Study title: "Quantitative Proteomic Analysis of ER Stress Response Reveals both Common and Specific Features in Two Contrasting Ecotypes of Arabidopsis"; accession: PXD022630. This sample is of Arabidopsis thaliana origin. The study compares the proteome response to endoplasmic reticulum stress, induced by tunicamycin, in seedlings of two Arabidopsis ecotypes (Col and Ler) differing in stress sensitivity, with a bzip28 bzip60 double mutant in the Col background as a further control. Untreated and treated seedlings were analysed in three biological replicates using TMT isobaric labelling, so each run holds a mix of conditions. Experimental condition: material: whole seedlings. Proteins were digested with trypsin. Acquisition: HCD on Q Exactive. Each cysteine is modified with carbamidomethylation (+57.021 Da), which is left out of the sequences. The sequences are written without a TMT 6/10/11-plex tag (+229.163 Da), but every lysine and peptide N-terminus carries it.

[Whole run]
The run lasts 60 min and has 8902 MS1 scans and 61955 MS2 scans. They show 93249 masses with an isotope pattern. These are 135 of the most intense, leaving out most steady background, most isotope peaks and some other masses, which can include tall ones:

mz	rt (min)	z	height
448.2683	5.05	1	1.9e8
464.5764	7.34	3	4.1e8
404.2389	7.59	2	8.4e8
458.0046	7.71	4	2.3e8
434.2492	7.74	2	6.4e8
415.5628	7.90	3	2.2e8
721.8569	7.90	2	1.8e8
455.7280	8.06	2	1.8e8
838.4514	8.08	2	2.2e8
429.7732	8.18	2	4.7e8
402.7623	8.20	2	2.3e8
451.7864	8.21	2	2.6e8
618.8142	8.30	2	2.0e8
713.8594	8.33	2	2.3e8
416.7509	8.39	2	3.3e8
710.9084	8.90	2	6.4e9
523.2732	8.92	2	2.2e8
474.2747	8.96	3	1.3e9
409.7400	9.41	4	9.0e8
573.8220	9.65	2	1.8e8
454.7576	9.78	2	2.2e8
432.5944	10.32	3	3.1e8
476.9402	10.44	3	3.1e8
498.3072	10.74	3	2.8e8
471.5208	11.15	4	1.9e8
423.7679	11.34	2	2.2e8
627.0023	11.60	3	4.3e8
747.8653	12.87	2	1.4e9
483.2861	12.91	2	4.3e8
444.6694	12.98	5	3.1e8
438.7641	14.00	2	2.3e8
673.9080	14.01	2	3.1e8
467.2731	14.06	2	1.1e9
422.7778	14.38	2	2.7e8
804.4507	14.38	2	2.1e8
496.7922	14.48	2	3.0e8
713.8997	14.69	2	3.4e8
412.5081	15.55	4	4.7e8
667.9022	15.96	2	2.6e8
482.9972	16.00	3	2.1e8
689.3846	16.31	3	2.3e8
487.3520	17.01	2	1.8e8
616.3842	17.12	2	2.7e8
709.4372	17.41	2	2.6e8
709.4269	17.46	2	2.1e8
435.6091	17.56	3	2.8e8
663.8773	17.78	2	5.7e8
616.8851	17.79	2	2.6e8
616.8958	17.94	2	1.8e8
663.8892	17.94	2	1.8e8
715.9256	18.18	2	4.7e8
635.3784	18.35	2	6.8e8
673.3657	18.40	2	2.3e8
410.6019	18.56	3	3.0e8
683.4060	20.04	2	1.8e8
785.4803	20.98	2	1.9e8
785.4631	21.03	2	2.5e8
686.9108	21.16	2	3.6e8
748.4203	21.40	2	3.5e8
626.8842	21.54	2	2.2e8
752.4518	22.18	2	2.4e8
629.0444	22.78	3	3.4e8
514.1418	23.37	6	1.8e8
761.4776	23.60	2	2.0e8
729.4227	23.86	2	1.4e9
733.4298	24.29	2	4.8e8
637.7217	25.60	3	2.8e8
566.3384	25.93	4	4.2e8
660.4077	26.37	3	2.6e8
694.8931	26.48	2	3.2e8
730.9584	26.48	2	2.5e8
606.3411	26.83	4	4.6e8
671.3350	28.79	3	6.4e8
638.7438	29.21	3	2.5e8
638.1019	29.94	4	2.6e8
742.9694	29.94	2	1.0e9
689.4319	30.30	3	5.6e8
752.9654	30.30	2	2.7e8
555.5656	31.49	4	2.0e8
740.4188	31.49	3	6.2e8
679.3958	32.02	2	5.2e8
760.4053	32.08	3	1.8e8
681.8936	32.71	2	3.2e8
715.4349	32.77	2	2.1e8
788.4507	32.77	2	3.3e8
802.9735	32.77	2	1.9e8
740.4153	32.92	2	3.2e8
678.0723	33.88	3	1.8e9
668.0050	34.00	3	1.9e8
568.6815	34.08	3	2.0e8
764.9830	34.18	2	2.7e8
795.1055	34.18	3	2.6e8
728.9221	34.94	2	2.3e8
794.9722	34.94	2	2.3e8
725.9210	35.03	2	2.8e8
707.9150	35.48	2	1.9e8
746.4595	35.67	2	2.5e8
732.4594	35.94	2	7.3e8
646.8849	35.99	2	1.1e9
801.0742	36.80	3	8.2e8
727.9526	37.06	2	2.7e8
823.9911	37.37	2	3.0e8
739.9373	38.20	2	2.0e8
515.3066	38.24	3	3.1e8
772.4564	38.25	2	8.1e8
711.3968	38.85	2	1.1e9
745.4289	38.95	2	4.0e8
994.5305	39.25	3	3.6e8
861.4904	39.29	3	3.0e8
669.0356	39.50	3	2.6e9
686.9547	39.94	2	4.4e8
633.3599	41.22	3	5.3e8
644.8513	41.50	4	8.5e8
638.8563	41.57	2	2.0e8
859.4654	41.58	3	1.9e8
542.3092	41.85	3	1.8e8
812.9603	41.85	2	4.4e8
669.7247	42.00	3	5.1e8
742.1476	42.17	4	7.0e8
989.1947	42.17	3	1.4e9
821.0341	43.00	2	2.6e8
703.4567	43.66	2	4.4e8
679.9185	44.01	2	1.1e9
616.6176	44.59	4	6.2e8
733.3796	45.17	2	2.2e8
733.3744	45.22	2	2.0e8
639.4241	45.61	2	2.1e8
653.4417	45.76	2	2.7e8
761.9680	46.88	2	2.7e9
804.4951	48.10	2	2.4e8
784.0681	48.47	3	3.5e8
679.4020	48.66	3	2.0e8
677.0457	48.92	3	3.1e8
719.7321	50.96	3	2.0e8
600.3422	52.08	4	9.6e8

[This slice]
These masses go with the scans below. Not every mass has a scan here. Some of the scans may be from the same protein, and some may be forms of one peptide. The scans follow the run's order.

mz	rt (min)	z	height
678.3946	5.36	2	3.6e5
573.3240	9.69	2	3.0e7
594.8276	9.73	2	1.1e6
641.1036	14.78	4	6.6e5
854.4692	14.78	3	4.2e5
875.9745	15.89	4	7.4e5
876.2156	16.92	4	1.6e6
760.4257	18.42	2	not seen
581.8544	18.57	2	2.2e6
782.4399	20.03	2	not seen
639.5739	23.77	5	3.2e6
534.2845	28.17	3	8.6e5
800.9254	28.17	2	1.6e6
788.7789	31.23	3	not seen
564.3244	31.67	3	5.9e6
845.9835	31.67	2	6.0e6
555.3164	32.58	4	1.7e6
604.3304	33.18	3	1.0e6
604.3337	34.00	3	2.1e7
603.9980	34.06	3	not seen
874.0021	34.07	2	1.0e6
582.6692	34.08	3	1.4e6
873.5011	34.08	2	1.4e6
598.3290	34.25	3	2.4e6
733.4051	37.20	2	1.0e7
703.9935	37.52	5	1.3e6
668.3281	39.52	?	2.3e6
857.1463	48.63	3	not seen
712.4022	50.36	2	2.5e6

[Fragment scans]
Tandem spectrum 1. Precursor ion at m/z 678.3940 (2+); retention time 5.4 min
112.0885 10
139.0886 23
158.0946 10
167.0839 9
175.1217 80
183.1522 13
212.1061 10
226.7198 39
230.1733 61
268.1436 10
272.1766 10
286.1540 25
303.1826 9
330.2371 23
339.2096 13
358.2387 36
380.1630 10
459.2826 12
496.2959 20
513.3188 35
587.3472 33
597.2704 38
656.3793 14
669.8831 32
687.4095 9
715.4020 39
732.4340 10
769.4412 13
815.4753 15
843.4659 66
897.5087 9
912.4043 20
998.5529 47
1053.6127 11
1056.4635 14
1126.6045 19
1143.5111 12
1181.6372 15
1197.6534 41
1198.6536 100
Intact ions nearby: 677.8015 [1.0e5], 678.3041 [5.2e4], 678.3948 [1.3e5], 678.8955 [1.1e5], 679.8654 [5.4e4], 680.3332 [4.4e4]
Interpreted peaks:
y(1) +R: 175.12
y(2) +Q: 303.18
y(4) +PI: 513.32
y(6) +QQ: 769.44
y(7) +Q: 897.51
y(8) +T: 998.55
b(1) +Q: 358.24
b(2) +T: 459.28
b(3) +Q: 587.35
b(4) +Q: 715.40
b(5) +Q: 843.47
b(7) +PI: 1053.61
y(1)-NH3: 158.09
y(2)-NH3: 286.15
y(4)-NH3: 496.30
a(1): 330.24
a(4): 687.41
a(5): 815.48
prec-NH3 2+: 669.88
int(QPI): 339.21
immonium R-NH3: 112.09
cleaved tag: 230.17
Match: QTQQQPIQR
Estimated confidence: 0.99
Also possible: n/a

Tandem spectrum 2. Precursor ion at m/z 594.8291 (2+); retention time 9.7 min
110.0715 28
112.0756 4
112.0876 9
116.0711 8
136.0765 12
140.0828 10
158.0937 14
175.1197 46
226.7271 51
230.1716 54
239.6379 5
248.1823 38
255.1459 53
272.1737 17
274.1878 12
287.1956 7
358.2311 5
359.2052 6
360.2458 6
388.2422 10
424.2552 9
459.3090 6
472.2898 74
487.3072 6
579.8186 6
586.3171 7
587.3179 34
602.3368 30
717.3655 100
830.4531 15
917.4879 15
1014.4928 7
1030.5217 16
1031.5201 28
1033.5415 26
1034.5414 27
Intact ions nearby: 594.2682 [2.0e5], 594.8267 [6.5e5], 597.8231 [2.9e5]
Interpreted peaks:
y(1) +R: 175.12
y(2) +P: 272.17
y(3) +S: 359.21
y(4) +I: 472.29
y(5) +D: 587.32
b(1) +G: 287.20
b(2) +T: 388.24
b(3) +V: 487.31
b(4) +D: 602.34
b(5) +D: 717.37
b(6) +I: 830.45
b(7) +S: 917.49
y(1)-NH3: 158.09
y(2)-NH3: 255.15
a(2): 360.25
a(3): 459.31
prec-NH3 2+: 586.32
immonium R-NH3: 112.09
cleaved tag: 230.17
Match: GTVDDISPR
Estimated confidence: 0.99
Also possible: n/a

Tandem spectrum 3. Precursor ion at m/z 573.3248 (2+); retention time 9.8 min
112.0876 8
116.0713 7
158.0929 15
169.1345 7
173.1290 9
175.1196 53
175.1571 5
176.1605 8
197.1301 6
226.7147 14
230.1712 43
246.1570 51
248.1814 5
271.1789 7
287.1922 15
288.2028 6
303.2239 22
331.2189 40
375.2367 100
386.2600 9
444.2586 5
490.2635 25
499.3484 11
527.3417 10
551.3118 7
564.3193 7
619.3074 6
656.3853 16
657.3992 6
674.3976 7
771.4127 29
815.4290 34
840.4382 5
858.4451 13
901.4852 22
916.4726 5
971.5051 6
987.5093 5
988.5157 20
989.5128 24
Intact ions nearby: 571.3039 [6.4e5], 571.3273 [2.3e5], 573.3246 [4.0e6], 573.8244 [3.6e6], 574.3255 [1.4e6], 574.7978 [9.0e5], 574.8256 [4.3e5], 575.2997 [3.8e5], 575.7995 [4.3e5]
Interpreted peaks:
y(1) +R: 175.12
y(2) +L: 288.20
y(3) +S: 375.24
y(4) +N[Deamidated]: 490.26
y(5) +E: 619.31
y(7) +PV: 815.43
b(1) +T: 331.22
b(3) +PV: 527.34
b(4) +E: 656.39
b(5) +N[Deamidated]: 771.41
b(6) +S: 858.45
y(1)-NH3: 158.09
y(2)-NH3: 271.18
b(6)-H2O: 840.44
a(1): 303.22
a(3): 499.35
prec-H2O 2+: 564.32
int(PV-CO): 169.13
int(PV): 197.13
immonium R-NH3: 112.09
cleaved tag: 230.17
b(4) M+1: 657.40
Match: TPVEN[Deamidated]SLR
Estimated confidence: 0.90
Also possible: n/a

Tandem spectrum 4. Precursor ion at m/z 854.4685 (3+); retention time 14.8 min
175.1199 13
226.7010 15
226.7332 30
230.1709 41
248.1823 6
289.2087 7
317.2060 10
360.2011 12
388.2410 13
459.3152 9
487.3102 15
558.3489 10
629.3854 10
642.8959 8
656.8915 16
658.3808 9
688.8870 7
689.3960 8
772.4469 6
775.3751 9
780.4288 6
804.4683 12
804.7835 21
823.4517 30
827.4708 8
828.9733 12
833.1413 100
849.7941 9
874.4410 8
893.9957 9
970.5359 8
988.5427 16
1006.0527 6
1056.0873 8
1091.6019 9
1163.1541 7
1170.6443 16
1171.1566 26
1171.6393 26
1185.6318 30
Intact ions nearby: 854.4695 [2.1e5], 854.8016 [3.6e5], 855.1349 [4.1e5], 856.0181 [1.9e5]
Interpreted peaks:
y(1) +R: 175.12
y(3) +GQ: 360.20
y(7): 775.38
y(8) +V: 874.44
y(11) +PTI: 1185.63
y(14) 2+ +GGK: 828.97
b(1) +S: 317.21
b(2) +A: 388.24
b(3) +V: 487.31
b(4) +A: 558.35
b(5) +A: 629.39
b(10) 2+: 688.89
a(1): 289.21
a(3): 459.32
prec-CH4SO 3+: 833.14
cleaved tag: 230.17
b(10) 2+ M+1: 689.40
Match: SAVAAM[Oxidation]EGGKPTIVTNAEGQR
Estimated confidence: 0.90
Also possible: n/a

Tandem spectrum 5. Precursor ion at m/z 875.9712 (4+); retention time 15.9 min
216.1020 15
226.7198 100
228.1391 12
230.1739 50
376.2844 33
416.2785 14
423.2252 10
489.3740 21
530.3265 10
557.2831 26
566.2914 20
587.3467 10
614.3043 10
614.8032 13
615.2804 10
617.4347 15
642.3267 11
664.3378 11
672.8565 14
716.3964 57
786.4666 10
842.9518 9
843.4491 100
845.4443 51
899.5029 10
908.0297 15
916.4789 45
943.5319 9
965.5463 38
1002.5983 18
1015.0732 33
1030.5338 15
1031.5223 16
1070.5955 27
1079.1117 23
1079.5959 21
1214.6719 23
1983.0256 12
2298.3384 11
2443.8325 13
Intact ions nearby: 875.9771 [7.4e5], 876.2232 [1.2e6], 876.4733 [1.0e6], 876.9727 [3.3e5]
Interpreted peaks:
y(1) +K: 376.28
y(2) +L: 489.37
y(3) +Q: 617.43
y(6) +QEQ: 1002.60
y(8) +PD: 1214.67
y(9) 2+ +K: 786.47
y(11) 2+ +EN: 908.03
y(12) 2+ +D: 965.55
y(13) 2+ +V: 1015.07
y(14) 2+ +Q: 1079.11
b(2) +SV: 416.28
b(3) +N: 530.33
b(4) +G: 587.35
b(5) +E: 716.40
b(6) +E: 845.44
b(7) +A: 916.48
b(8) +N: 1030.53
y(11)-NH3 2+: 899.50
y(14)-NH3 2+: 1070.60
int(NT): 216.10
int(VQ): 228.14
cleaved tag: 230.17
b(8) M+1: 1031.52
y(14) 2+ M+1: 1079.60
Match: SVNGEEANTNVQVDENKPDQEQQLK
Estimated confidence: 0.99
Also possible: n/a

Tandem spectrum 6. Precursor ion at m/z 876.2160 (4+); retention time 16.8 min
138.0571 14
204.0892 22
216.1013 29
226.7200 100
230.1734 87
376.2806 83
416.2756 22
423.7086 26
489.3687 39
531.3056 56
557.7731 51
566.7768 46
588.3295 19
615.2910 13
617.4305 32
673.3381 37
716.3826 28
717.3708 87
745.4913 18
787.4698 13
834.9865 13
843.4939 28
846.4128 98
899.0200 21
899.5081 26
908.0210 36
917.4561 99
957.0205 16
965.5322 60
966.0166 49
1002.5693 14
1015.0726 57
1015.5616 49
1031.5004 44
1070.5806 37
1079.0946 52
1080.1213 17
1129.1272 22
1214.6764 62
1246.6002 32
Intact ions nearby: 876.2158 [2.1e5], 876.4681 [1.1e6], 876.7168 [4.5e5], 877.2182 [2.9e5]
Relative to scan 5, the neutral mass is about 0.98 Da heavier. Shared peaks include that scan's y(1), y(2), y(3), y(8), y(11) 2+, y(12) 2+, y(13) 2+ and y(14) 2+. Shifted by that mass: scan 5's b(3) to 531.31, b(4) to 588.33, b(5) to 717.37, b(6) to 846.41, b(7) to 917.46.
Interpreted peaks:
y(1) +K: 376.28
y(2) +L: 489.37
y(3) +Q: 617.43
y(4) +Q: 745.49
y(8): 1214.68
y(10) 2+ +NK: 843.49
y(11) 2+ +E: 908.02
y(12) 2+ +D: 965.53
y(13) 2+ +V: 1015.07
y(14) 2+ +Q: 1079.09
b(2) +SV: 416.28
b(3) +N[Deamidated]: 531.31
b(4) +G: 588.33
b(5) +E: 717.37
b(6) +E: 846.41
b(7) +A: 917.46
b(8) +N: 1031.50
b(10) +TN: 1246.60
y(10)-NH3 2+: 834.99
y(11)-H2O 2+: 899.02
y(11)-NH3 2+: 899.51
y(12)-NH3 2+: 957.02
y(14)-NH3 2+: 1070.58
int(NT): 216.10
int(DENK): 716.38
cleaved tag: 230.17
y(13) 2+ M+1: 1015.56
Match: SVN[Deamidated]GEEANTNVQVDENKPDQEQQLK
Estimated confidence: 0.98
Also possible: n/a

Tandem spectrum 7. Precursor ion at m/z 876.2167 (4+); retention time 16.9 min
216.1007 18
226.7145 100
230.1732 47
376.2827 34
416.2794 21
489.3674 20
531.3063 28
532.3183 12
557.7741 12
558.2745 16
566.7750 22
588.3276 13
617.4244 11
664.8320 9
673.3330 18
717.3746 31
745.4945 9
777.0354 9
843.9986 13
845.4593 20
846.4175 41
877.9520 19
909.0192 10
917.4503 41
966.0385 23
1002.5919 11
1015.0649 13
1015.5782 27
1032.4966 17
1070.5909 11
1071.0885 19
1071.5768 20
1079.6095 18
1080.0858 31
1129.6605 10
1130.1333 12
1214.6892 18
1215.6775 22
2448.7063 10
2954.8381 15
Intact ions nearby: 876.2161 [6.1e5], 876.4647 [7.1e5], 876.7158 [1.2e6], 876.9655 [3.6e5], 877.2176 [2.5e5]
Same precursor as scan 6 and at about the same time. Recurring here: that scan's b(6), b(7), y(1), y(2), y(3), y(4), y(8) and y(13) 2+.
Interpreted peaks:
y(1) +K: 376.28
y(2) +L: 489.37
y(3) +Q: 617.42
y(4) +Q: 745.49
y(6) +QE: 1002.59
y(8) +PD: 1214.69
y(13) 2+: 1015.06
b(2) +SV: 416.28
b(3) +N[Deamidated]: 531.31
b(4) +G: 588.33
b(5) +E: 717.37
b(6) +E: 846.42
b(7) +A: 917.45
y(14)-NH3 2+: 1070.59
cleaved tag: 230.17
b(3) M+1: 532.32
y(13) 2+ M+1: 1015.58
y(14)-NH3 2+ M+1: 1071.09
y(14)-NH3 2+ M+2: 1071.58
y(8) M+1: 1215.68
Match: SVN[Deamidated]GEEANTNVQVDENKPDQEQQLK
Estimated confidence: 0.98
Also possible: n/a

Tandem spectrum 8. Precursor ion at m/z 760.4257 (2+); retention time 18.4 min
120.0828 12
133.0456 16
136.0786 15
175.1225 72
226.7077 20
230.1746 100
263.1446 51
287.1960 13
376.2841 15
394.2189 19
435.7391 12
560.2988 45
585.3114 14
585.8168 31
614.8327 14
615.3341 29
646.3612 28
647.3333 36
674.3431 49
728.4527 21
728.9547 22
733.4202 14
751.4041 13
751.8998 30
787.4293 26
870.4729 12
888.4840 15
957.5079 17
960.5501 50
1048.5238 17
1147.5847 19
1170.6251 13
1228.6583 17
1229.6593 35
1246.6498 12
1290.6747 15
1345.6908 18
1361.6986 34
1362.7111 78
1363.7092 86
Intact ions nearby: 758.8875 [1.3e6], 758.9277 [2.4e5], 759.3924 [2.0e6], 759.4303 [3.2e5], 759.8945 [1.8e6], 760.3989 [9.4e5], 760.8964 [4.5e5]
Interpreted peaks:
y(1) +R: 175.12
y(6): 733.42
y(8) +NI: 960.55
b(1) +G: 287.20
b(4) +SAD: 560.30
b(5) +N: 674.34
b(6) +I: 787.43
b(7) +T: 888.48
b(8) +C: 1048.52
b(9) +V: 1147.58
b(10) +V: 1246.65
y(5)-NH3: 615.33
b(7)-H2O: 870.47
b(10)-H2O: 1228.66
prec-NH3 2+: 751.90
immonium C(cam): 133.05
cleaved tag: 230.17
Match: GSADNITCVVVR
Estimated confidence: 0.99
Also possible: n/a

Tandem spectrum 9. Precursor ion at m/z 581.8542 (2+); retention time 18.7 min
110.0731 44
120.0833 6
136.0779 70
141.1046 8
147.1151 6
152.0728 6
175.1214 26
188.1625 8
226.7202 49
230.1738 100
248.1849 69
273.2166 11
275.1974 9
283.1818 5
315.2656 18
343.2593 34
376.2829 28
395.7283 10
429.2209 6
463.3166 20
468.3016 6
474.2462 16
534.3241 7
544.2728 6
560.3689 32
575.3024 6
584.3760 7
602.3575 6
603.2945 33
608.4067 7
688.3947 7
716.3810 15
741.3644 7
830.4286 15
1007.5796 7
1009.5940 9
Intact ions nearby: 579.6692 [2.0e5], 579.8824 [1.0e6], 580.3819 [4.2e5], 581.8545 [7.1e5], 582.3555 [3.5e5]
Interpreted peaks: nothing assigned
Match: none found

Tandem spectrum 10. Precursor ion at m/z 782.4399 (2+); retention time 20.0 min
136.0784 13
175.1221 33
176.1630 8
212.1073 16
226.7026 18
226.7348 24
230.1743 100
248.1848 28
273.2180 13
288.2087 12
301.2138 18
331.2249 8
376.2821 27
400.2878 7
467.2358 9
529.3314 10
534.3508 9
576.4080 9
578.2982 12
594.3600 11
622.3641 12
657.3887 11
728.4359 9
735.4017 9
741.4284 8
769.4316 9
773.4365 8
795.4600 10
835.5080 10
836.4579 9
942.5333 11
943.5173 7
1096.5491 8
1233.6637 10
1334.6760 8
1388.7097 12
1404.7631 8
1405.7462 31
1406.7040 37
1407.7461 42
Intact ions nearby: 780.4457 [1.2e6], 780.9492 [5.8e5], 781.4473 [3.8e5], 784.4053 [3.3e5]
Interpreted peaks:
y(1) +K: 376.28
y(3) +GT: 534.35
y(6) +SSS: 795.46
y(7) +F: 942.53
y(10) +SGF: 1233.66
b(1) +T: 331.22
b(4) +SGF: 622.36
b(5) +F: 769.43
b(7) +SS: 943.52
a(4): 594.36
a(5): 741.43
prec-H2O 2+: 773.44
cleaved tag: 230.17
Match: TSGFFSSSGTK
Estimated confidence: 0.99
Also possible: n/a
Apparently also in the isolation window: AVEQAMQTVK (2+), giving b(2) 400.29, b(3) 529.33, y(3) 576.41, b(4) 657.39, b(5) 728.44, y(5) 835.51

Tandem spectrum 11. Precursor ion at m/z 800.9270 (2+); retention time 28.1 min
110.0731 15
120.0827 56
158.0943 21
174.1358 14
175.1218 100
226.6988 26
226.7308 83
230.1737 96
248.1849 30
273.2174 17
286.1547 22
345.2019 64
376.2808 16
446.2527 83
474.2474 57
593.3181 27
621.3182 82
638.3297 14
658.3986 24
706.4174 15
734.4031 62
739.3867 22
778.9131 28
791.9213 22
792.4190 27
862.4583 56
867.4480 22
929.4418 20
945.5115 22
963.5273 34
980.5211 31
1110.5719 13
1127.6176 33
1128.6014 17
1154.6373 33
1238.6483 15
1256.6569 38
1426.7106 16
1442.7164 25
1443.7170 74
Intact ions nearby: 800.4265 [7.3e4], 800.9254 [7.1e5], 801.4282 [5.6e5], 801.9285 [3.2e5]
Interpreted peaks:
y(1) +R: 175.12
y(5): 638.33
y(6) +T: 739.39
y(7) +Q: 867.45
y(8) +L: 980.52
y(9) +F: 1127.62
y(10) +E: 1256.66
b(1) +D: 345.20
b(2) +E: 474.25
b(3) +F: 621.32
b(4) +L: 734.40
b(5) +Q: 862.46
b(6) +T: 963.53
b(7) +F: 1110.57
b(10) +STQ: 1426.71
y(1)-NH3: 158.09
y(2)-NH3: 286.15
y(10)-H2O: 1238.65
b(6)-H2O: 945.51
a(2): 446.25
a(3): 593.32
a(4): 706.42
prec-H2O 2+: 791.92
prec-NH3 2+: 792.42
immonium F: 120.08
cleaved tag: 230.17
Match: DEFLQTFSTQR
Estimated confidence: 0.99
Also possible: n/a

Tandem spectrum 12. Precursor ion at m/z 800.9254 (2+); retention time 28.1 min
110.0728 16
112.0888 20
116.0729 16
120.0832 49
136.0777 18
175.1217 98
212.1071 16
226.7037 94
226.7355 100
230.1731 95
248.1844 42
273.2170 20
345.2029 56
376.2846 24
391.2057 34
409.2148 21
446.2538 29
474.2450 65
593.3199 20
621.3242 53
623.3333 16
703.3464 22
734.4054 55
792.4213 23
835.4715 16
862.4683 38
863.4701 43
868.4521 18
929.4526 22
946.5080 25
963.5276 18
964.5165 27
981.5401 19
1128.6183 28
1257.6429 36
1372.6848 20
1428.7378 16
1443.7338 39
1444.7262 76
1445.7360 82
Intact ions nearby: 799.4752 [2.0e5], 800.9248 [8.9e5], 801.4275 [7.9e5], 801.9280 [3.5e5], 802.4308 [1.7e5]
Same precursor as scan 11 and at about the same time. Shared peaks include scan 11's b(1), b(2), b(3), b(4), b(5), b(6) and y(1).
Interpreted peaks:
y(1) +R: 175.12
b(1) +D: 345.20
b(2) +E: 474.25
b(3) +F: 621.32
b(4) +L: 734.41
b(5) +Q: 862.47
b(6) +T: 963.53
a(2): 446.25
a(3): 593.32
prec-NH3 2+: 792.42
immonium R-NH3: 112.09
immonium F: 120.08
cleaved tag: 230.17
Match: DEFLQTFSTQR
Estimated confidence: 0.99
Also possible: n/a

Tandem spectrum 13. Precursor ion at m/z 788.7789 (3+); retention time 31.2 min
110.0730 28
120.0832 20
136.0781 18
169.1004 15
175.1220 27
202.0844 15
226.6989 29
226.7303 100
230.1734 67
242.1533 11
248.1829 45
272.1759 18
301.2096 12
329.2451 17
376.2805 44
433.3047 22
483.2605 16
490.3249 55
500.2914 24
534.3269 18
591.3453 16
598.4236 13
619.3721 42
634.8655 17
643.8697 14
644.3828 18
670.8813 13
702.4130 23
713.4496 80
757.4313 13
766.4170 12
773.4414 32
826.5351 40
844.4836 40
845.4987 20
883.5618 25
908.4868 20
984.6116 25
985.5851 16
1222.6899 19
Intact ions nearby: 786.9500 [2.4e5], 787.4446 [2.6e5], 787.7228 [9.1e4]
Interpreted peaks:
y(1) +K: 376.28
y(2) +G: 433.30
y(3) +G: 490.32
y(4) +E: 619.37
y(5) +M[Oxidation]: 766.42
y(7) +AA: 908.49
b(1) +V: 329.25
b(4) +VGI: 598.42
b(5) +D: 713.45
b(6) +L: 826.54
b(7) +G: 883.56
b(8) +T: 984.61
y(5)-CH4SO: 702.41
y(6)-CH4SO: 773.44
y(7)-CH4SO: 844.48
int(AVA): 242.15
cleaved tag: 230.17
y(7)-CH4SO M+1: 845.50
Match: VVGIDLGTTNSAVAAM[Oxidation]EGGK
Estimated confidence: 0.99
Also possible: n/a

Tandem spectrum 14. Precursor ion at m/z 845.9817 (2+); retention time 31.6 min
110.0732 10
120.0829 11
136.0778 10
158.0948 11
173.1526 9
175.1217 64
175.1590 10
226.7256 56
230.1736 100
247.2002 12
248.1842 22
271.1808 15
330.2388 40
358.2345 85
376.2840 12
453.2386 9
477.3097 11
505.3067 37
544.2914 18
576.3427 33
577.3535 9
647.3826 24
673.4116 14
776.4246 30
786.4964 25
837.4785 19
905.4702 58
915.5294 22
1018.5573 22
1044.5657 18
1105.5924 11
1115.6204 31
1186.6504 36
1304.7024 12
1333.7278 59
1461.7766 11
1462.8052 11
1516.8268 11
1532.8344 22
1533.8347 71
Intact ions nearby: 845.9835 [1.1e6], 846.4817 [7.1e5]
Interpreted peaks:
y(1) +R: 175.12
y(6): 673.41
y(7) +I: 786.50
y(8) +E: 915.53
y(10) +AE: 1115.62
y(11) +A: 1186.65
y(12) +F: 1333.73
b(1) +Q: 358.23
b(2) +F: 505.31
b(3) +A: 576.34
b(4) +A: 647.38
b(5) +E: 776.42
b(6) +E: 905.47
b(7) +I: 1018.56
b(8) +S: 1105.59
b(10) +AQ: 1304.70
b(12) +VL: 1516.83
y(1)-NH3: 158.09
y(2)-NH3: 271.18
a(1): 330.24
a(2): 477.31
prec-NH3 2+: 837.48
immonium F: 120.08
cleaved tag: 230.17
b(3) M+1: 577.35
Match: QFAAEEISAQVLR
Estimated confidence: 0.99
Also possible: n/a

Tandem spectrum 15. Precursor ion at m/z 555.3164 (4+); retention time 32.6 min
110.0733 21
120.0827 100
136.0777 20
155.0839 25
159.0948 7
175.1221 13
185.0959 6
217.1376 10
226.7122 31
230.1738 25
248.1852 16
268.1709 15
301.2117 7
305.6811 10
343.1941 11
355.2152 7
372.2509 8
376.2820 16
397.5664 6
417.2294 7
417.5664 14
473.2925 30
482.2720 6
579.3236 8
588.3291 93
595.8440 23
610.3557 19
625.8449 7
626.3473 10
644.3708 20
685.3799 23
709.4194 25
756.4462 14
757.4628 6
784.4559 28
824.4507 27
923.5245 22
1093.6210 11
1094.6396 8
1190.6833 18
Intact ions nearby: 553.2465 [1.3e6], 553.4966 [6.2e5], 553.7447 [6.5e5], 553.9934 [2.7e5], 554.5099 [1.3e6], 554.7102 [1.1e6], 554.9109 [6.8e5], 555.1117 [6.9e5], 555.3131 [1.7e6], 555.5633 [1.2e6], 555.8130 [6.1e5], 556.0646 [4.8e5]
Interpreted peaks:
y(1) +R: 175.12
y(5): 610.36
y(5) 2+: 305.68
y(6) +V: 709.42
y(6) 2+: 355.22
y(7) +D: 824.45
y(8) +V: 923.52
y(10) +GI: 1093.62
y(11) +P: 1190.68
y(11) 2+: 595.84
y(11) 3+: 397.57
y(12) 2+ +P: 644.37
b(1) +A: 301.21
b(2) +A: 372.25
b(3) +T: 473.29
b(4) +D: 588.33
b(5) +P: 685.38
b(6) +V: 784.46
int(PG): 155.08
int(PGI): 268.17
int(PGIVD): 482.27
int(PPGIVD): 579.32
immonium H: 110.07
immonium F: 120.08
cleaved tag: 230.17
y(10) M+1: 1094.64
Match: AATDPVFPPGIVDVHGIQR
Estimated confidence: 0.99
Also possible: n/a

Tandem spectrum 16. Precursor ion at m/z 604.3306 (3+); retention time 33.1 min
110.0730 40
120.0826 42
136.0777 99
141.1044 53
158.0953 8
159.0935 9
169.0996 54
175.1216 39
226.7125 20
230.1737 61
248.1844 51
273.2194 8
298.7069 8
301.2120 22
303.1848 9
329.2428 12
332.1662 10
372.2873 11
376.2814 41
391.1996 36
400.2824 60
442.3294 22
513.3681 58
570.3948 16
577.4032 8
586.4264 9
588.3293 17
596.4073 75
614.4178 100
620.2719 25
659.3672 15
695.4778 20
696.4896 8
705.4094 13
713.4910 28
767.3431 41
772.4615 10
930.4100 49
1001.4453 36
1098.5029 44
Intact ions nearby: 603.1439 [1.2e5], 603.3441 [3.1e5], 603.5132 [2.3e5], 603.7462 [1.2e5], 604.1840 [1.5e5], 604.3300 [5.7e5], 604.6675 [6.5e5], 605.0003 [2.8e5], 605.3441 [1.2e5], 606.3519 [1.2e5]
Interpreted peaks:
y(1) +R: 175.12
y(3) +SQ[Deamidated]: 391.20
y(5) +ND: 620.27
y(6) +F: 767.34
y(7) +Y: 930.41
y(8) +A: 1001.45
y(9) +P: 1098.50
b(1) +A: 301.21
b(2) +V: 400.28
b(3) +I: 513.37
b(4) +T: 614.42
b(5) +V: 713.49
y(1)-NH3: 158.10
b(4)-H2O: 596.41
b(5)-H2O: 695.48
a(1): 273.22
a(2): 372.29
a(4): 586.43
int(PA-CO): 141.10
int(PA): 169.10
int(PAY): 332.17
immonium F: 120.08
immonium Y: 136.08
cleaved tag: 230.17
b(5)-H2O M+1: 696.49
Match: AVITVPAYFNDSQ[Deamidated]R
Estimated confidence: 0.90
Also possible: AVITVPAYFN[Deamidated]DSQR, 0.05
Localization is not certain.

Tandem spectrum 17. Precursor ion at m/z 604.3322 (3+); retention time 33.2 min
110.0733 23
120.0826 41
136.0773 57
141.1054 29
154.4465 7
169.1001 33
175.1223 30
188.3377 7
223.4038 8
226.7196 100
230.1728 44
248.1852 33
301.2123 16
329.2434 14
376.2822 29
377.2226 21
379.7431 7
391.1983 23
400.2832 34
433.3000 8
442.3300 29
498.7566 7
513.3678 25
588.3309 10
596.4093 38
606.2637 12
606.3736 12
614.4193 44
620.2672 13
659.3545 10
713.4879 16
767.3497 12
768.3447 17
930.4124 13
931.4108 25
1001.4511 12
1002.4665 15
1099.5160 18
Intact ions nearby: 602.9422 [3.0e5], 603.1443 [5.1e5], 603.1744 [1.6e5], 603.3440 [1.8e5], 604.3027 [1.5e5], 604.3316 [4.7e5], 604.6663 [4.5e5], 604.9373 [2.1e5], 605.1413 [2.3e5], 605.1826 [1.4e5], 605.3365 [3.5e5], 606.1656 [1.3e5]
Same precursor as scan 16 and at about the same time. Shared peaks include scan 16's b(3), b(4), b(5), y(1), y(3), y(6), y(7) and y(8).
Interpreted peaks:
y(1) +R: 175.12
y(3) +SQ[Deamidated]: 391.20
y(6) +FND: 767.35
y(7) +Y: 930.41
y(8) +A: 1001.45
b(1) +A: 301.21
b(2) +V: 400.28
b(3) +I: 513.37
b(4) +T: 614.42
b(5) +V: 713.49
b(4)-H2O: 596.41
int(PA-CO): 141.11
int(PA): 169.10
immonium F: 120.08
immonium Y: 136.08
cleaved tag: 230.17
Match: AVITVPAYFNDSQ[Deamidated]R
Estimated confidence: 0.90
Also possible: AVITVPAYFN[Deamidated]DSQR, 0.05
Localization is not certain.

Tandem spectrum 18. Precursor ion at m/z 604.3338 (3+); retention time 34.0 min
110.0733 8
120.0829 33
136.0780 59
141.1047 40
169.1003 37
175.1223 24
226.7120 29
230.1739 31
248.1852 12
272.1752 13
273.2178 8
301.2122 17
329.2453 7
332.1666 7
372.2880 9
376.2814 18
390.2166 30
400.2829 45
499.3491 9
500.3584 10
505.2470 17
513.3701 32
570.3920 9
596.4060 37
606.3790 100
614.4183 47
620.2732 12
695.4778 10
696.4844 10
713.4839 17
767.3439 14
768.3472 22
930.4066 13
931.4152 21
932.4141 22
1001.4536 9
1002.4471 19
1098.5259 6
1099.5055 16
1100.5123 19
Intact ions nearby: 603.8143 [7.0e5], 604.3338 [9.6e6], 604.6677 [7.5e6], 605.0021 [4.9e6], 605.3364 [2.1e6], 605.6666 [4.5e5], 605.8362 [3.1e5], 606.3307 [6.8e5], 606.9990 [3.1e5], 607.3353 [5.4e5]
The same precursor as scan 17. A modification may sit on another residue here, which would move the fragments between the two sites. The peaks in common include that scan's b(2), b(3), b(4), b(5), y(1), y(6), y(7) and y(8).
Interpreted peaks:
y(1) +R: 175.12
y(3) +SQ: 390.22
y(4) +D: 505.25
y(5) +N[Deamidated]: 620.27
y(6) +F: 767.34
y(7) +Y: 930.41
y(8) +A: 1001.45
b(1) +A: 301.21
b(2) +V: 400.28
b(3) +I: 513.37
b(4) +T: 614.42
b(5) +V: 713.48
b(4)-H2O: 596.41
b(5)-H2O: 695.48
a(1): 273.22
a(2): 372.29
int(PA-CO): 141.10
int(PA): 169.10
int(PAY): 332.17
immonium F: 120.08
immonium Y: 136.08
cleaved tag: 230.17
Match: AVITVPAYFN[Deamidated]DSQR
Estimated confidence: 0.99
Also possible: n/a

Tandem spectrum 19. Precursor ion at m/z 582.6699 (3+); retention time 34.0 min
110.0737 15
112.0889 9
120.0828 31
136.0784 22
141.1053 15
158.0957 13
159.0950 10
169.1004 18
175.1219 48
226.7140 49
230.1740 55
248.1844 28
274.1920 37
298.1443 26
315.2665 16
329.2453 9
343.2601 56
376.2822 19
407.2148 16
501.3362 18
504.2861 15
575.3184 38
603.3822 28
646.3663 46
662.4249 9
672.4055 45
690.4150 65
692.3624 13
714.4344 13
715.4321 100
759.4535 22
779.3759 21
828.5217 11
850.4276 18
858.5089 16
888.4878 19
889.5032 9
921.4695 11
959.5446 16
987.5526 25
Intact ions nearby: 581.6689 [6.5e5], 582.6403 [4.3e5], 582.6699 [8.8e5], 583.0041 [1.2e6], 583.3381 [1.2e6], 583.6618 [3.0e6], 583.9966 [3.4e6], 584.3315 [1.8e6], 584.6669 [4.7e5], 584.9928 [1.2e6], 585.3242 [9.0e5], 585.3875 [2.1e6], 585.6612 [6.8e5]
Interpreted peaks:
y(1) +R: 175.12
y(2) +V: 274.19
y(4) +TE: 504.29
y(6) +AA: 646.37
y(7) +L: 759.45
y(8) +E: 888.49
b(1) +L: 343.26
b(3) +PY: 603.38
b(4) +S: 690.42
b(6) +PA: 858.51
b(7) +E: 987.55
y(1)-NH3: 158.10
b(4)-H2O: 672.41
a(1): 315.27
a(4): 662.42
a(7): 959.54
int(PA-CO): 141.11
int(PA): 169.10
int(PAE): 298.14
immonium R-NH3: 112.09
immonium Y: 136.08
cleaved tag: 230.17
y(8) M+1: 889.50
Match: LPYSPAELAATEVR
Estimated confidence: 0.99
Also possible: n/a

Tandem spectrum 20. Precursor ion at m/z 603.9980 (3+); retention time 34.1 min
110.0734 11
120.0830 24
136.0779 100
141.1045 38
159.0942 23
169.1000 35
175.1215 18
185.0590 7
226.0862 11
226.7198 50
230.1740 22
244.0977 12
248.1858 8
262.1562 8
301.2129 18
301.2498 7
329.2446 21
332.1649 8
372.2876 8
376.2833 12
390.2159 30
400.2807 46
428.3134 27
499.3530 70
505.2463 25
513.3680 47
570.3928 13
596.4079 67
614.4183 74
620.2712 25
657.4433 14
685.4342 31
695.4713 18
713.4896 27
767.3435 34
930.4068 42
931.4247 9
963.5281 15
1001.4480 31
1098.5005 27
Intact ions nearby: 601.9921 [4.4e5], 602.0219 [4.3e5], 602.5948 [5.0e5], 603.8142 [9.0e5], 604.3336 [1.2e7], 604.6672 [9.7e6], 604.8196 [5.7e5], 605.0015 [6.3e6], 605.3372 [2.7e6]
Against scan 16, this peptide measures about 1.00 Da lighter. The peaks in common include that scan's b(1), b(2), b(3), b(4), b(5) and y(1).
Interpreted peaks:
y(1) +R: 175.12
y(3) +SQ: 390.22
y(4) +D: 505.25
b(1) +A: 301.21
b(2) +V: 400.28
b(3) +I: 513.37
b(4) +T: 614.42
b(5) +V: 713.49
b(4)-H2O: 596.41
b(5)-H2O: 695.47
a(2): 372.29
int(PA-CO): 141.10
int(PA): 169.10
int(PAY): 332.16
immonium F: 120.08
immonium Y: 136.08
cleaved tag: 230.17
Match: AVITVPAYFNDSQR
Estimated confidence: 0.99
Also possible: n/a

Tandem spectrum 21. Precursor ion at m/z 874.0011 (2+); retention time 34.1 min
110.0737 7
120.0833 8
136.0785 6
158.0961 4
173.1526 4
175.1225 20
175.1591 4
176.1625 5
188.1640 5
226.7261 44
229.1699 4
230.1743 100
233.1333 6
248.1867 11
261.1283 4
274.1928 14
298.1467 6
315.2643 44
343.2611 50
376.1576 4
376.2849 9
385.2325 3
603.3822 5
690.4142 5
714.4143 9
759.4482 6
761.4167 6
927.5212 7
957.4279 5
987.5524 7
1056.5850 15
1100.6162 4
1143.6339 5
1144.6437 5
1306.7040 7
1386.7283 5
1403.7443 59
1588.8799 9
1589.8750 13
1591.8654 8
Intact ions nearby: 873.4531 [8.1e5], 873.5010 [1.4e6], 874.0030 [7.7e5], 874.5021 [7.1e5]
Interpreted peaks:
y(1) +R: 175.12
y(2) +V: 274.19
y(7): 759.45
y(10) +PAE: 1056.59
y(11) +S: 1143.63
y(12) +Y: 1306.70
y(13) +P: 1403.74
b(1) +L: 343.26
b(3) +PY: 603.38
b(4) +S: 690.41
b(7) +PAE: 987.55
y(1)-NH3: 158.10
y(3)-H2O: 385.23
y(13)-NH3: 1386.73
a(1): 315.26
int(PY-CO): 233.13
int(PY): 261.13
int(PAE): 298.15
immonium Y: 136.08
cleaved tag: 230.17
y(11) M+1: 1144.64
Match: LPYSPAELAATEVR as its M+1 isotope
Estimated confidence: 0.99
Also possible: n/a

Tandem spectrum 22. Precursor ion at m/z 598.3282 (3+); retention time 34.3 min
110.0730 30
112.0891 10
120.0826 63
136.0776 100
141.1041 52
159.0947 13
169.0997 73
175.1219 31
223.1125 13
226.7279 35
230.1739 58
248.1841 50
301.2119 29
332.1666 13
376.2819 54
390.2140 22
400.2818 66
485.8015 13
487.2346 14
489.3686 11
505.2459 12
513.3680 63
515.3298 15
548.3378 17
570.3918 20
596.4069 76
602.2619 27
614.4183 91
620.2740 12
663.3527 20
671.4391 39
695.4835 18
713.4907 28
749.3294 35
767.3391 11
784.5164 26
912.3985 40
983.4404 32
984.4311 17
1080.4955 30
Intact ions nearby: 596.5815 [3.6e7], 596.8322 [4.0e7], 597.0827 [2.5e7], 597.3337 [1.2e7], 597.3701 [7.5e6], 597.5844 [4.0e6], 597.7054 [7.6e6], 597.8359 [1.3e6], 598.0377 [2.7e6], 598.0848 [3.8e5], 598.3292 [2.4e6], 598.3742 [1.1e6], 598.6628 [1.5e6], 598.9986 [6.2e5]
Relative to scan 20, the neutral mass is about 17.01 Da lighter. Recurring here: scan 20's b(1), b(2), b(3), b(4), b(5), y(1), y(3) and y(4).
Interpreted peaks:
y(1) +R: 175.12
y(3) +SQ: 390.21
y(4) +D: 505.25
y(5) +N[Ammonia-loss]: 602.26
y(6) +F: 749.33
y(7) +Y: 912.40
y(8) +A: 983.44
y(9) +P: 1080.50
b(1) +A: 301.21
b(2) +V: 400.28
b(3) +I: 513.37
b(4) +T: 614.42
b(5) +V: 713.49
y(4)-H2O: 487.23
b(4)-H2O: 596.41
b(5)-H2O: 695.48
int(PA-CO): 141.10
int(PA): 169.10
int(PAY): 332.17
immonium R-NH3: 112.09
immonium F: 120.08
immonium Y: 136.08
cleaved tag: 230.17
y(8) M+1: 984.43
Match: AVITVPAYFN[Ammonia-loss]DSQR
Estimated confidence: 0.75
Also possible: n/a

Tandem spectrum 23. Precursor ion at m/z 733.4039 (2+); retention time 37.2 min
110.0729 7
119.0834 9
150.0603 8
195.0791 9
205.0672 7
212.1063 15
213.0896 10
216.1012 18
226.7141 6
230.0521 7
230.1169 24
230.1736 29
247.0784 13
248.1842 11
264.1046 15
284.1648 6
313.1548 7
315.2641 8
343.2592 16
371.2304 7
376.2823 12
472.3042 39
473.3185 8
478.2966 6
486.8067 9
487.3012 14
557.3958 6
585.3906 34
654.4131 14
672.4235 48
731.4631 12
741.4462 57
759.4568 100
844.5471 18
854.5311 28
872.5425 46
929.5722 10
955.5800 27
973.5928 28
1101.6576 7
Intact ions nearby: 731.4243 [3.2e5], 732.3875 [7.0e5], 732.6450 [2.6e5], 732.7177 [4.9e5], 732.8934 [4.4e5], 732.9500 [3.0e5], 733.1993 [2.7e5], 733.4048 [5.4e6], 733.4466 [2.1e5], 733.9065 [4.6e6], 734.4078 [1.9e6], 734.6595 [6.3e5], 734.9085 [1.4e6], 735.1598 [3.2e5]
Interpreted peaks:
y(1) +M: 150.06
y(2) +N: 264.10
b(1) +I: 343.26
b(2) +E: 472.30
b(3) +L: 585.39
b(4) +S: 672.42
b(5) +S: 759.46
b(6) +L: 872.54
b(7) +T: 973.59
b(8) +Q: 1101.66
y(2)-NH3: 247.08
b(4)-H2O: 654.41
b(5)-H2O: 741.45
b(6)-H2O: 854.53
b(7)-H2O: 955.58
a(1): 315.26
a(3): 557.40
a(5): 731.46
a(6): 844.55
int(TQ-H2O): 212.11
int(TN): 216.10
int(TQ): 230.12
cleaved tag: 230.17
Match: IELSSLTQTNM
Estimated confidence: 0.99
Also possible: n/a

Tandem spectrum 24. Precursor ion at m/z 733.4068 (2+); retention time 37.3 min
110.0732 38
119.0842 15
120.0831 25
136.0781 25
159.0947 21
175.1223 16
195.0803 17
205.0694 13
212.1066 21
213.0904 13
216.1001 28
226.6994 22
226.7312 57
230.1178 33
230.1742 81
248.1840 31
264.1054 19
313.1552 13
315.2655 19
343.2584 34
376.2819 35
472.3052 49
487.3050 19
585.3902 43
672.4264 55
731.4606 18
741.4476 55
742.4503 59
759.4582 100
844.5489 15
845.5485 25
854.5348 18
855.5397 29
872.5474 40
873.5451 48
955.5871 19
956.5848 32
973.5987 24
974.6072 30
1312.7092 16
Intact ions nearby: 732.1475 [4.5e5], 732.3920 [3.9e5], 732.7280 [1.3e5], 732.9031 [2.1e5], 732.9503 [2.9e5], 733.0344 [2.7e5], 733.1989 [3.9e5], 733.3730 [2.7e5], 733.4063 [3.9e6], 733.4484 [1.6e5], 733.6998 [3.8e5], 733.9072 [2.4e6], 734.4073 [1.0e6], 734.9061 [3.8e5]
Same precursor as scan 23 and at about the same time. Shared peaks include that scan's b(1), b(2), b(3), b(4), b(5), b(6), b(7) and y(2).
Interpreted peaks:
y(2) +NM: 264.11
b(1) +I: 343.26
b(2) +E: 472.31
b(3) +L: 585.39
b(4) +S: 672.43
b(5) +S: 759.46
b(6) +L: 872.55
b(7) +T: 973.60
b(5)-H2O: 741.45
b(6)-H2O: 854.53
b(7)-H2O: 955.59
a(1): 315.27
a(5): 731.46
a(6): 844.55
cleaved tag: 230.17
Match: IELSSLTQTNM
Estimated confidence: 0.99
Also possible: n/a

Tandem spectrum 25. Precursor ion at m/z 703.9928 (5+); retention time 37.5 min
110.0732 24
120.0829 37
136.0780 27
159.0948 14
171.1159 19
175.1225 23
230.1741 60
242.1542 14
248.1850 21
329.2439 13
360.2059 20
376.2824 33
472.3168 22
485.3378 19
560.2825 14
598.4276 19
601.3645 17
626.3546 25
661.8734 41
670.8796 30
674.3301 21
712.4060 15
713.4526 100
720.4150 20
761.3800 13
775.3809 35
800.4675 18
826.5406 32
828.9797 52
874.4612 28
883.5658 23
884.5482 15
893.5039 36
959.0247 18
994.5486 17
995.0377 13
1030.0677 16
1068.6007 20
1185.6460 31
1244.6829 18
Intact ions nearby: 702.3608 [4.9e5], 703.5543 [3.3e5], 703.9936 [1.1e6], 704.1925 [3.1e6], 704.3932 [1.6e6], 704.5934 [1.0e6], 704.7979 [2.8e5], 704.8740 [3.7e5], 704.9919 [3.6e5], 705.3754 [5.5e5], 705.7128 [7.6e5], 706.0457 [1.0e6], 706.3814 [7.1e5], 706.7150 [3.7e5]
Against scan 4, the neutral mass is about 954.54 Da heavier. Shared peaks include that scan's y(1), y(3), y(7), y(8), y(11) and y(14) 2+.
Interpreted peaks:
y(1) +R: 175.12
y(3) +GQ: 360.21
y(5) +AE: 560.28
y(6) +N: 674.33
y(7) +T: 775.38
y(8) +V: 874.46
y(11) +PTI: 1185.65
y(13) 2+ +GK: 800.47
y(14) 2+ +G: 828.98
y(15) 2+ +E: 893.50
y(16) 2+ +M: 959.02
y(17) 2+ +A: 994.55
y(18) 2+ +A: 1030.07
b(1) +V: 329.24
b(3) +VG: 485.34
b(4) +I: 598.43
b(5) +D: 713.45
b(6) +L: 826.54
b(7) +G: 883.57
int(GI): 171.12
int(AVA): 242.15
int(GGK): 472.32
int(EGGK): 601.36
int(PTIVTN): 626.35
cleaved tag: 230.17
y(17) 2+ M+1: 995.04
Match: VVGIDLGTTN[Deamidated]SAVAAMEGGKPTIVTNAEGQR
Estimated confidence: 0.50
Also possible: VVGIDLGTTNSAVAAMEGGKPTIVTNAEGQR as its M+1 isotope, 0.35
Deamidation and a 13C precursor both add about 1 Da.

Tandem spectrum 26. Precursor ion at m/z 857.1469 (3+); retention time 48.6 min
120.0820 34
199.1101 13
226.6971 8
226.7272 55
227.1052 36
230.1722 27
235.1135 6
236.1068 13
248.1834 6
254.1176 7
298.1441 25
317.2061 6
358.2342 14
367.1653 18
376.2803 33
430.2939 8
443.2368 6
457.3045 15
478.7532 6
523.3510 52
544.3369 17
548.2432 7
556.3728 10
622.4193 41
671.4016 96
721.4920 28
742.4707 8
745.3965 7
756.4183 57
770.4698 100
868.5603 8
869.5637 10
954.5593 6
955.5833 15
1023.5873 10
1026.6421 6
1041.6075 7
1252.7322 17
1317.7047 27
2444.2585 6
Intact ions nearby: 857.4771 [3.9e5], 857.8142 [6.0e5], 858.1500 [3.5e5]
Interpreted peaks:
y(1) +K: 376.28
y(2) +F: 523.35
y(3) +V: 622.42
y(4) +V: 721.49
y(5) +F: 868.56
y(7) +AS: 1026.64
y(9) +PE: 1252.73
b(1) +Q: 358.23
b(2) +V: 457.30
b(3) +V: 556.37
b(4) +D: 671.40
b(5) +V: 770.47
b(7) +PS: 954.56
b(10) +SFE: 1317.70
y(11)-NH3 2+: 756.42
b(8)-H2O: 1023.59
a(5): 742.47
int(EP-CO): 199.11
int(EP): 227.11
int(SF): 235.11
int(PEA): 298.14
int(PSSFE): 548.24
immonium F: 120.08
cleaved tag: 230.17
Match: QVVDVPSSFEPEASFVVFK
Estimated confidence: 0.99
Also possible: n/a

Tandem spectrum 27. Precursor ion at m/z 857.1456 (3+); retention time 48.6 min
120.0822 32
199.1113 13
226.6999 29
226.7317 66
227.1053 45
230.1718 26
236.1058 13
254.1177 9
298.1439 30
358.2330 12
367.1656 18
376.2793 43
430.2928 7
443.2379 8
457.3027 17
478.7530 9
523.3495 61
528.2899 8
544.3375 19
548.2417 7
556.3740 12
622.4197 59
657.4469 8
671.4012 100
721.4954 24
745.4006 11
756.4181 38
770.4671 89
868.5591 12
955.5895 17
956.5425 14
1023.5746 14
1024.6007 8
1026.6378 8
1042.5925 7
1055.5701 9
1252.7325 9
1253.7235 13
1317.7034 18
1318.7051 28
The same precursor as scan 26 and at about the same time. Recurring here: scan 26's b(10), y(1), y(2), y(3), y(4), y(5), y(7) and y(9).
Interpreted peaks:
y(1) +K: 376.28
y(2) +F: 523.35
y(3) +V: 622.42
y(4) +V: 721.50
y(5) +F: 868.56
y(6) +S: 955.59
y(7) +A: 1026.64
y(9) +PE: 1252.73
b(1) +Q: 358.23
b(2) +V: 457.30
b(3) +V: 556.37
b(4) +D: 671.40
b(5) +V: 770.47
b(10): 1317.70
y(11)-NH3 2+: 756.42
b(8)-H2O: 1023.57
int(EP-CO): 199.11
int(EP): 227.11
int(PEA): 298.14
int(PSSFE): 548.24
immonium F: 120.08
cleaved tag: 230.17
y(9) M+1: 1253.72
b(10) M+1: 1318.71
Match: QVVDVPSSFEPEASFVVFK
Estimated confidence: 0.99
Also possible: n/a

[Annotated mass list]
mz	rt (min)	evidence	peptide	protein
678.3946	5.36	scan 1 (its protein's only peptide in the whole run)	QTQQQPIQR	T7M13.16 (rests on one peptide)
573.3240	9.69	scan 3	TPVEN[Deamidated]SLR	HSP70-7 (or a close relative)
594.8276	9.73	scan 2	GTVDDISPR	NUP155
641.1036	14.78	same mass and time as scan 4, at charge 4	SAVAAM[Oxidation]EGGKPTIVTNAEGQR	HSP70-7 (or a close relative)
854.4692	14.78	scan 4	SAVAAM[Oxidation]EGGKPTIVTNAEGQR	HSP70-7 (or a close relative)
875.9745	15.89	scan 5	SVNGEEANTNVQVDENKPDQEQQLK	HAG2
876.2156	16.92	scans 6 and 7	SVN[Deamidated]GEEANTNVQVDENKPDQEQQLK	HAG2
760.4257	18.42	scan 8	GSADNITCVVVR	protein-serine/threonine phosphatase (A0A7G2F6K7) (or a close relative)
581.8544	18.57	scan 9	not assigned	-
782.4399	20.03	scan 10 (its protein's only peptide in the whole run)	TSGFFSSSGTK	At5g61530 (rests on one peptide)
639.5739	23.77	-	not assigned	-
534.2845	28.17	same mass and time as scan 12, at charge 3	DEFLQTFSTQR	HAG2
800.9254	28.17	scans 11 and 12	DEFLQTFSTQR	HAG2
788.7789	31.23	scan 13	VVGIDLGTTNSAVAAM[Oxidation]EGGK	HSP70-7 (or a close relative)
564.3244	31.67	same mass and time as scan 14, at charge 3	QFAAEEISAQVLR	HSP70-7 (or a close relative)
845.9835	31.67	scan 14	QFAAEEISAQVLR	HSP70-7 (or a close relative)
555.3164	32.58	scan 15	AATDPVFPPGIVDVHGIQR	protein-serine/threonine phosphatase (A0A7G2F6K7)
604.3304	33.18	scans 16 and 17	AVITVPAYFNDSQ[Deamidated]R (site uncertain)	HSP70-7 (or a close relative)
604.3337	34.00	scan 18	AVITVPAYFN[Deamidated]DSQR	HSP70-7 (or a close relative)
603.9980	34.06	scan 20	AVITVPAYFNDSQR	HSP70-7 (or a close relative)
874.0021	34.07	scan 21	LPYSPAELAATEVR as its M+1 isotope	NUP155
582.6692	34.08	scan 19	LPYSPAELAATEVR	NUP155
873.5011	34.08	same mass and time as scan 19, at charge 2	LPYSPAELAATEVR	NUP155
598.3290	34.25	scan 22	AVITVPAYFN[Ammonia-loss]DSQR (uncertain)	HSP70-7 (or a close relative), if the peptide is right
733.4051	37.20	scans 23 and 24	IELSSLTQTNM	HSP70-7 (or a close relative)
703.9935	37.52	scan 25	VVGIDLGTTN[Deamidated]SAVAAMEGGKPTIVTNAEGQR (uncertain)	HSP70-7 (or a close relative)
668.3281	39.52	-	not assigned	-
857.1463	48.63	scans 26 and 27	QVVDVPSSFEPEASFVVFK	HAG2
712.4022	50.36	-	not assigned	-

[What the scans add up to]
- Scans 2, 19 and 21: 2 peptides of Nuclear pore complex protein NUP155 (NUP155, F4HXV6). These scans cover residues 772-785 and 863-871 of its 1464 residues.
- Scans 3, 4, 13, 14, 16, 17, 18, 20, 23, 24 and 25: 7 peptides of Heat shock 70 kDa protein 7, chloroplastic (HSP70-7, Q9LTX9). These scans cover residues 80-110, 185-197, 214-227, 342-352 and 389-396 of its 718 residues. Each could also come from a close relative. Scan 22 may belong here too.
- Scans 5, 6, 7, 11, 12, 26 and 27: 3 peptides of Histone acetyltransferase type B catalytic subunit (HAG2, Q9FJT8). These scans cover residues 125-135 and 398-441 of its 467 residues.
- Scans 8 and 15: 2 peptides of protein-serine/threonine phosphatase (AT9943_LOCUS18827, A0A7G2F6K7). These scans cover residues 267-278 and 663-681 of its 688 residues. 1 of the peptides could also come from a close relative.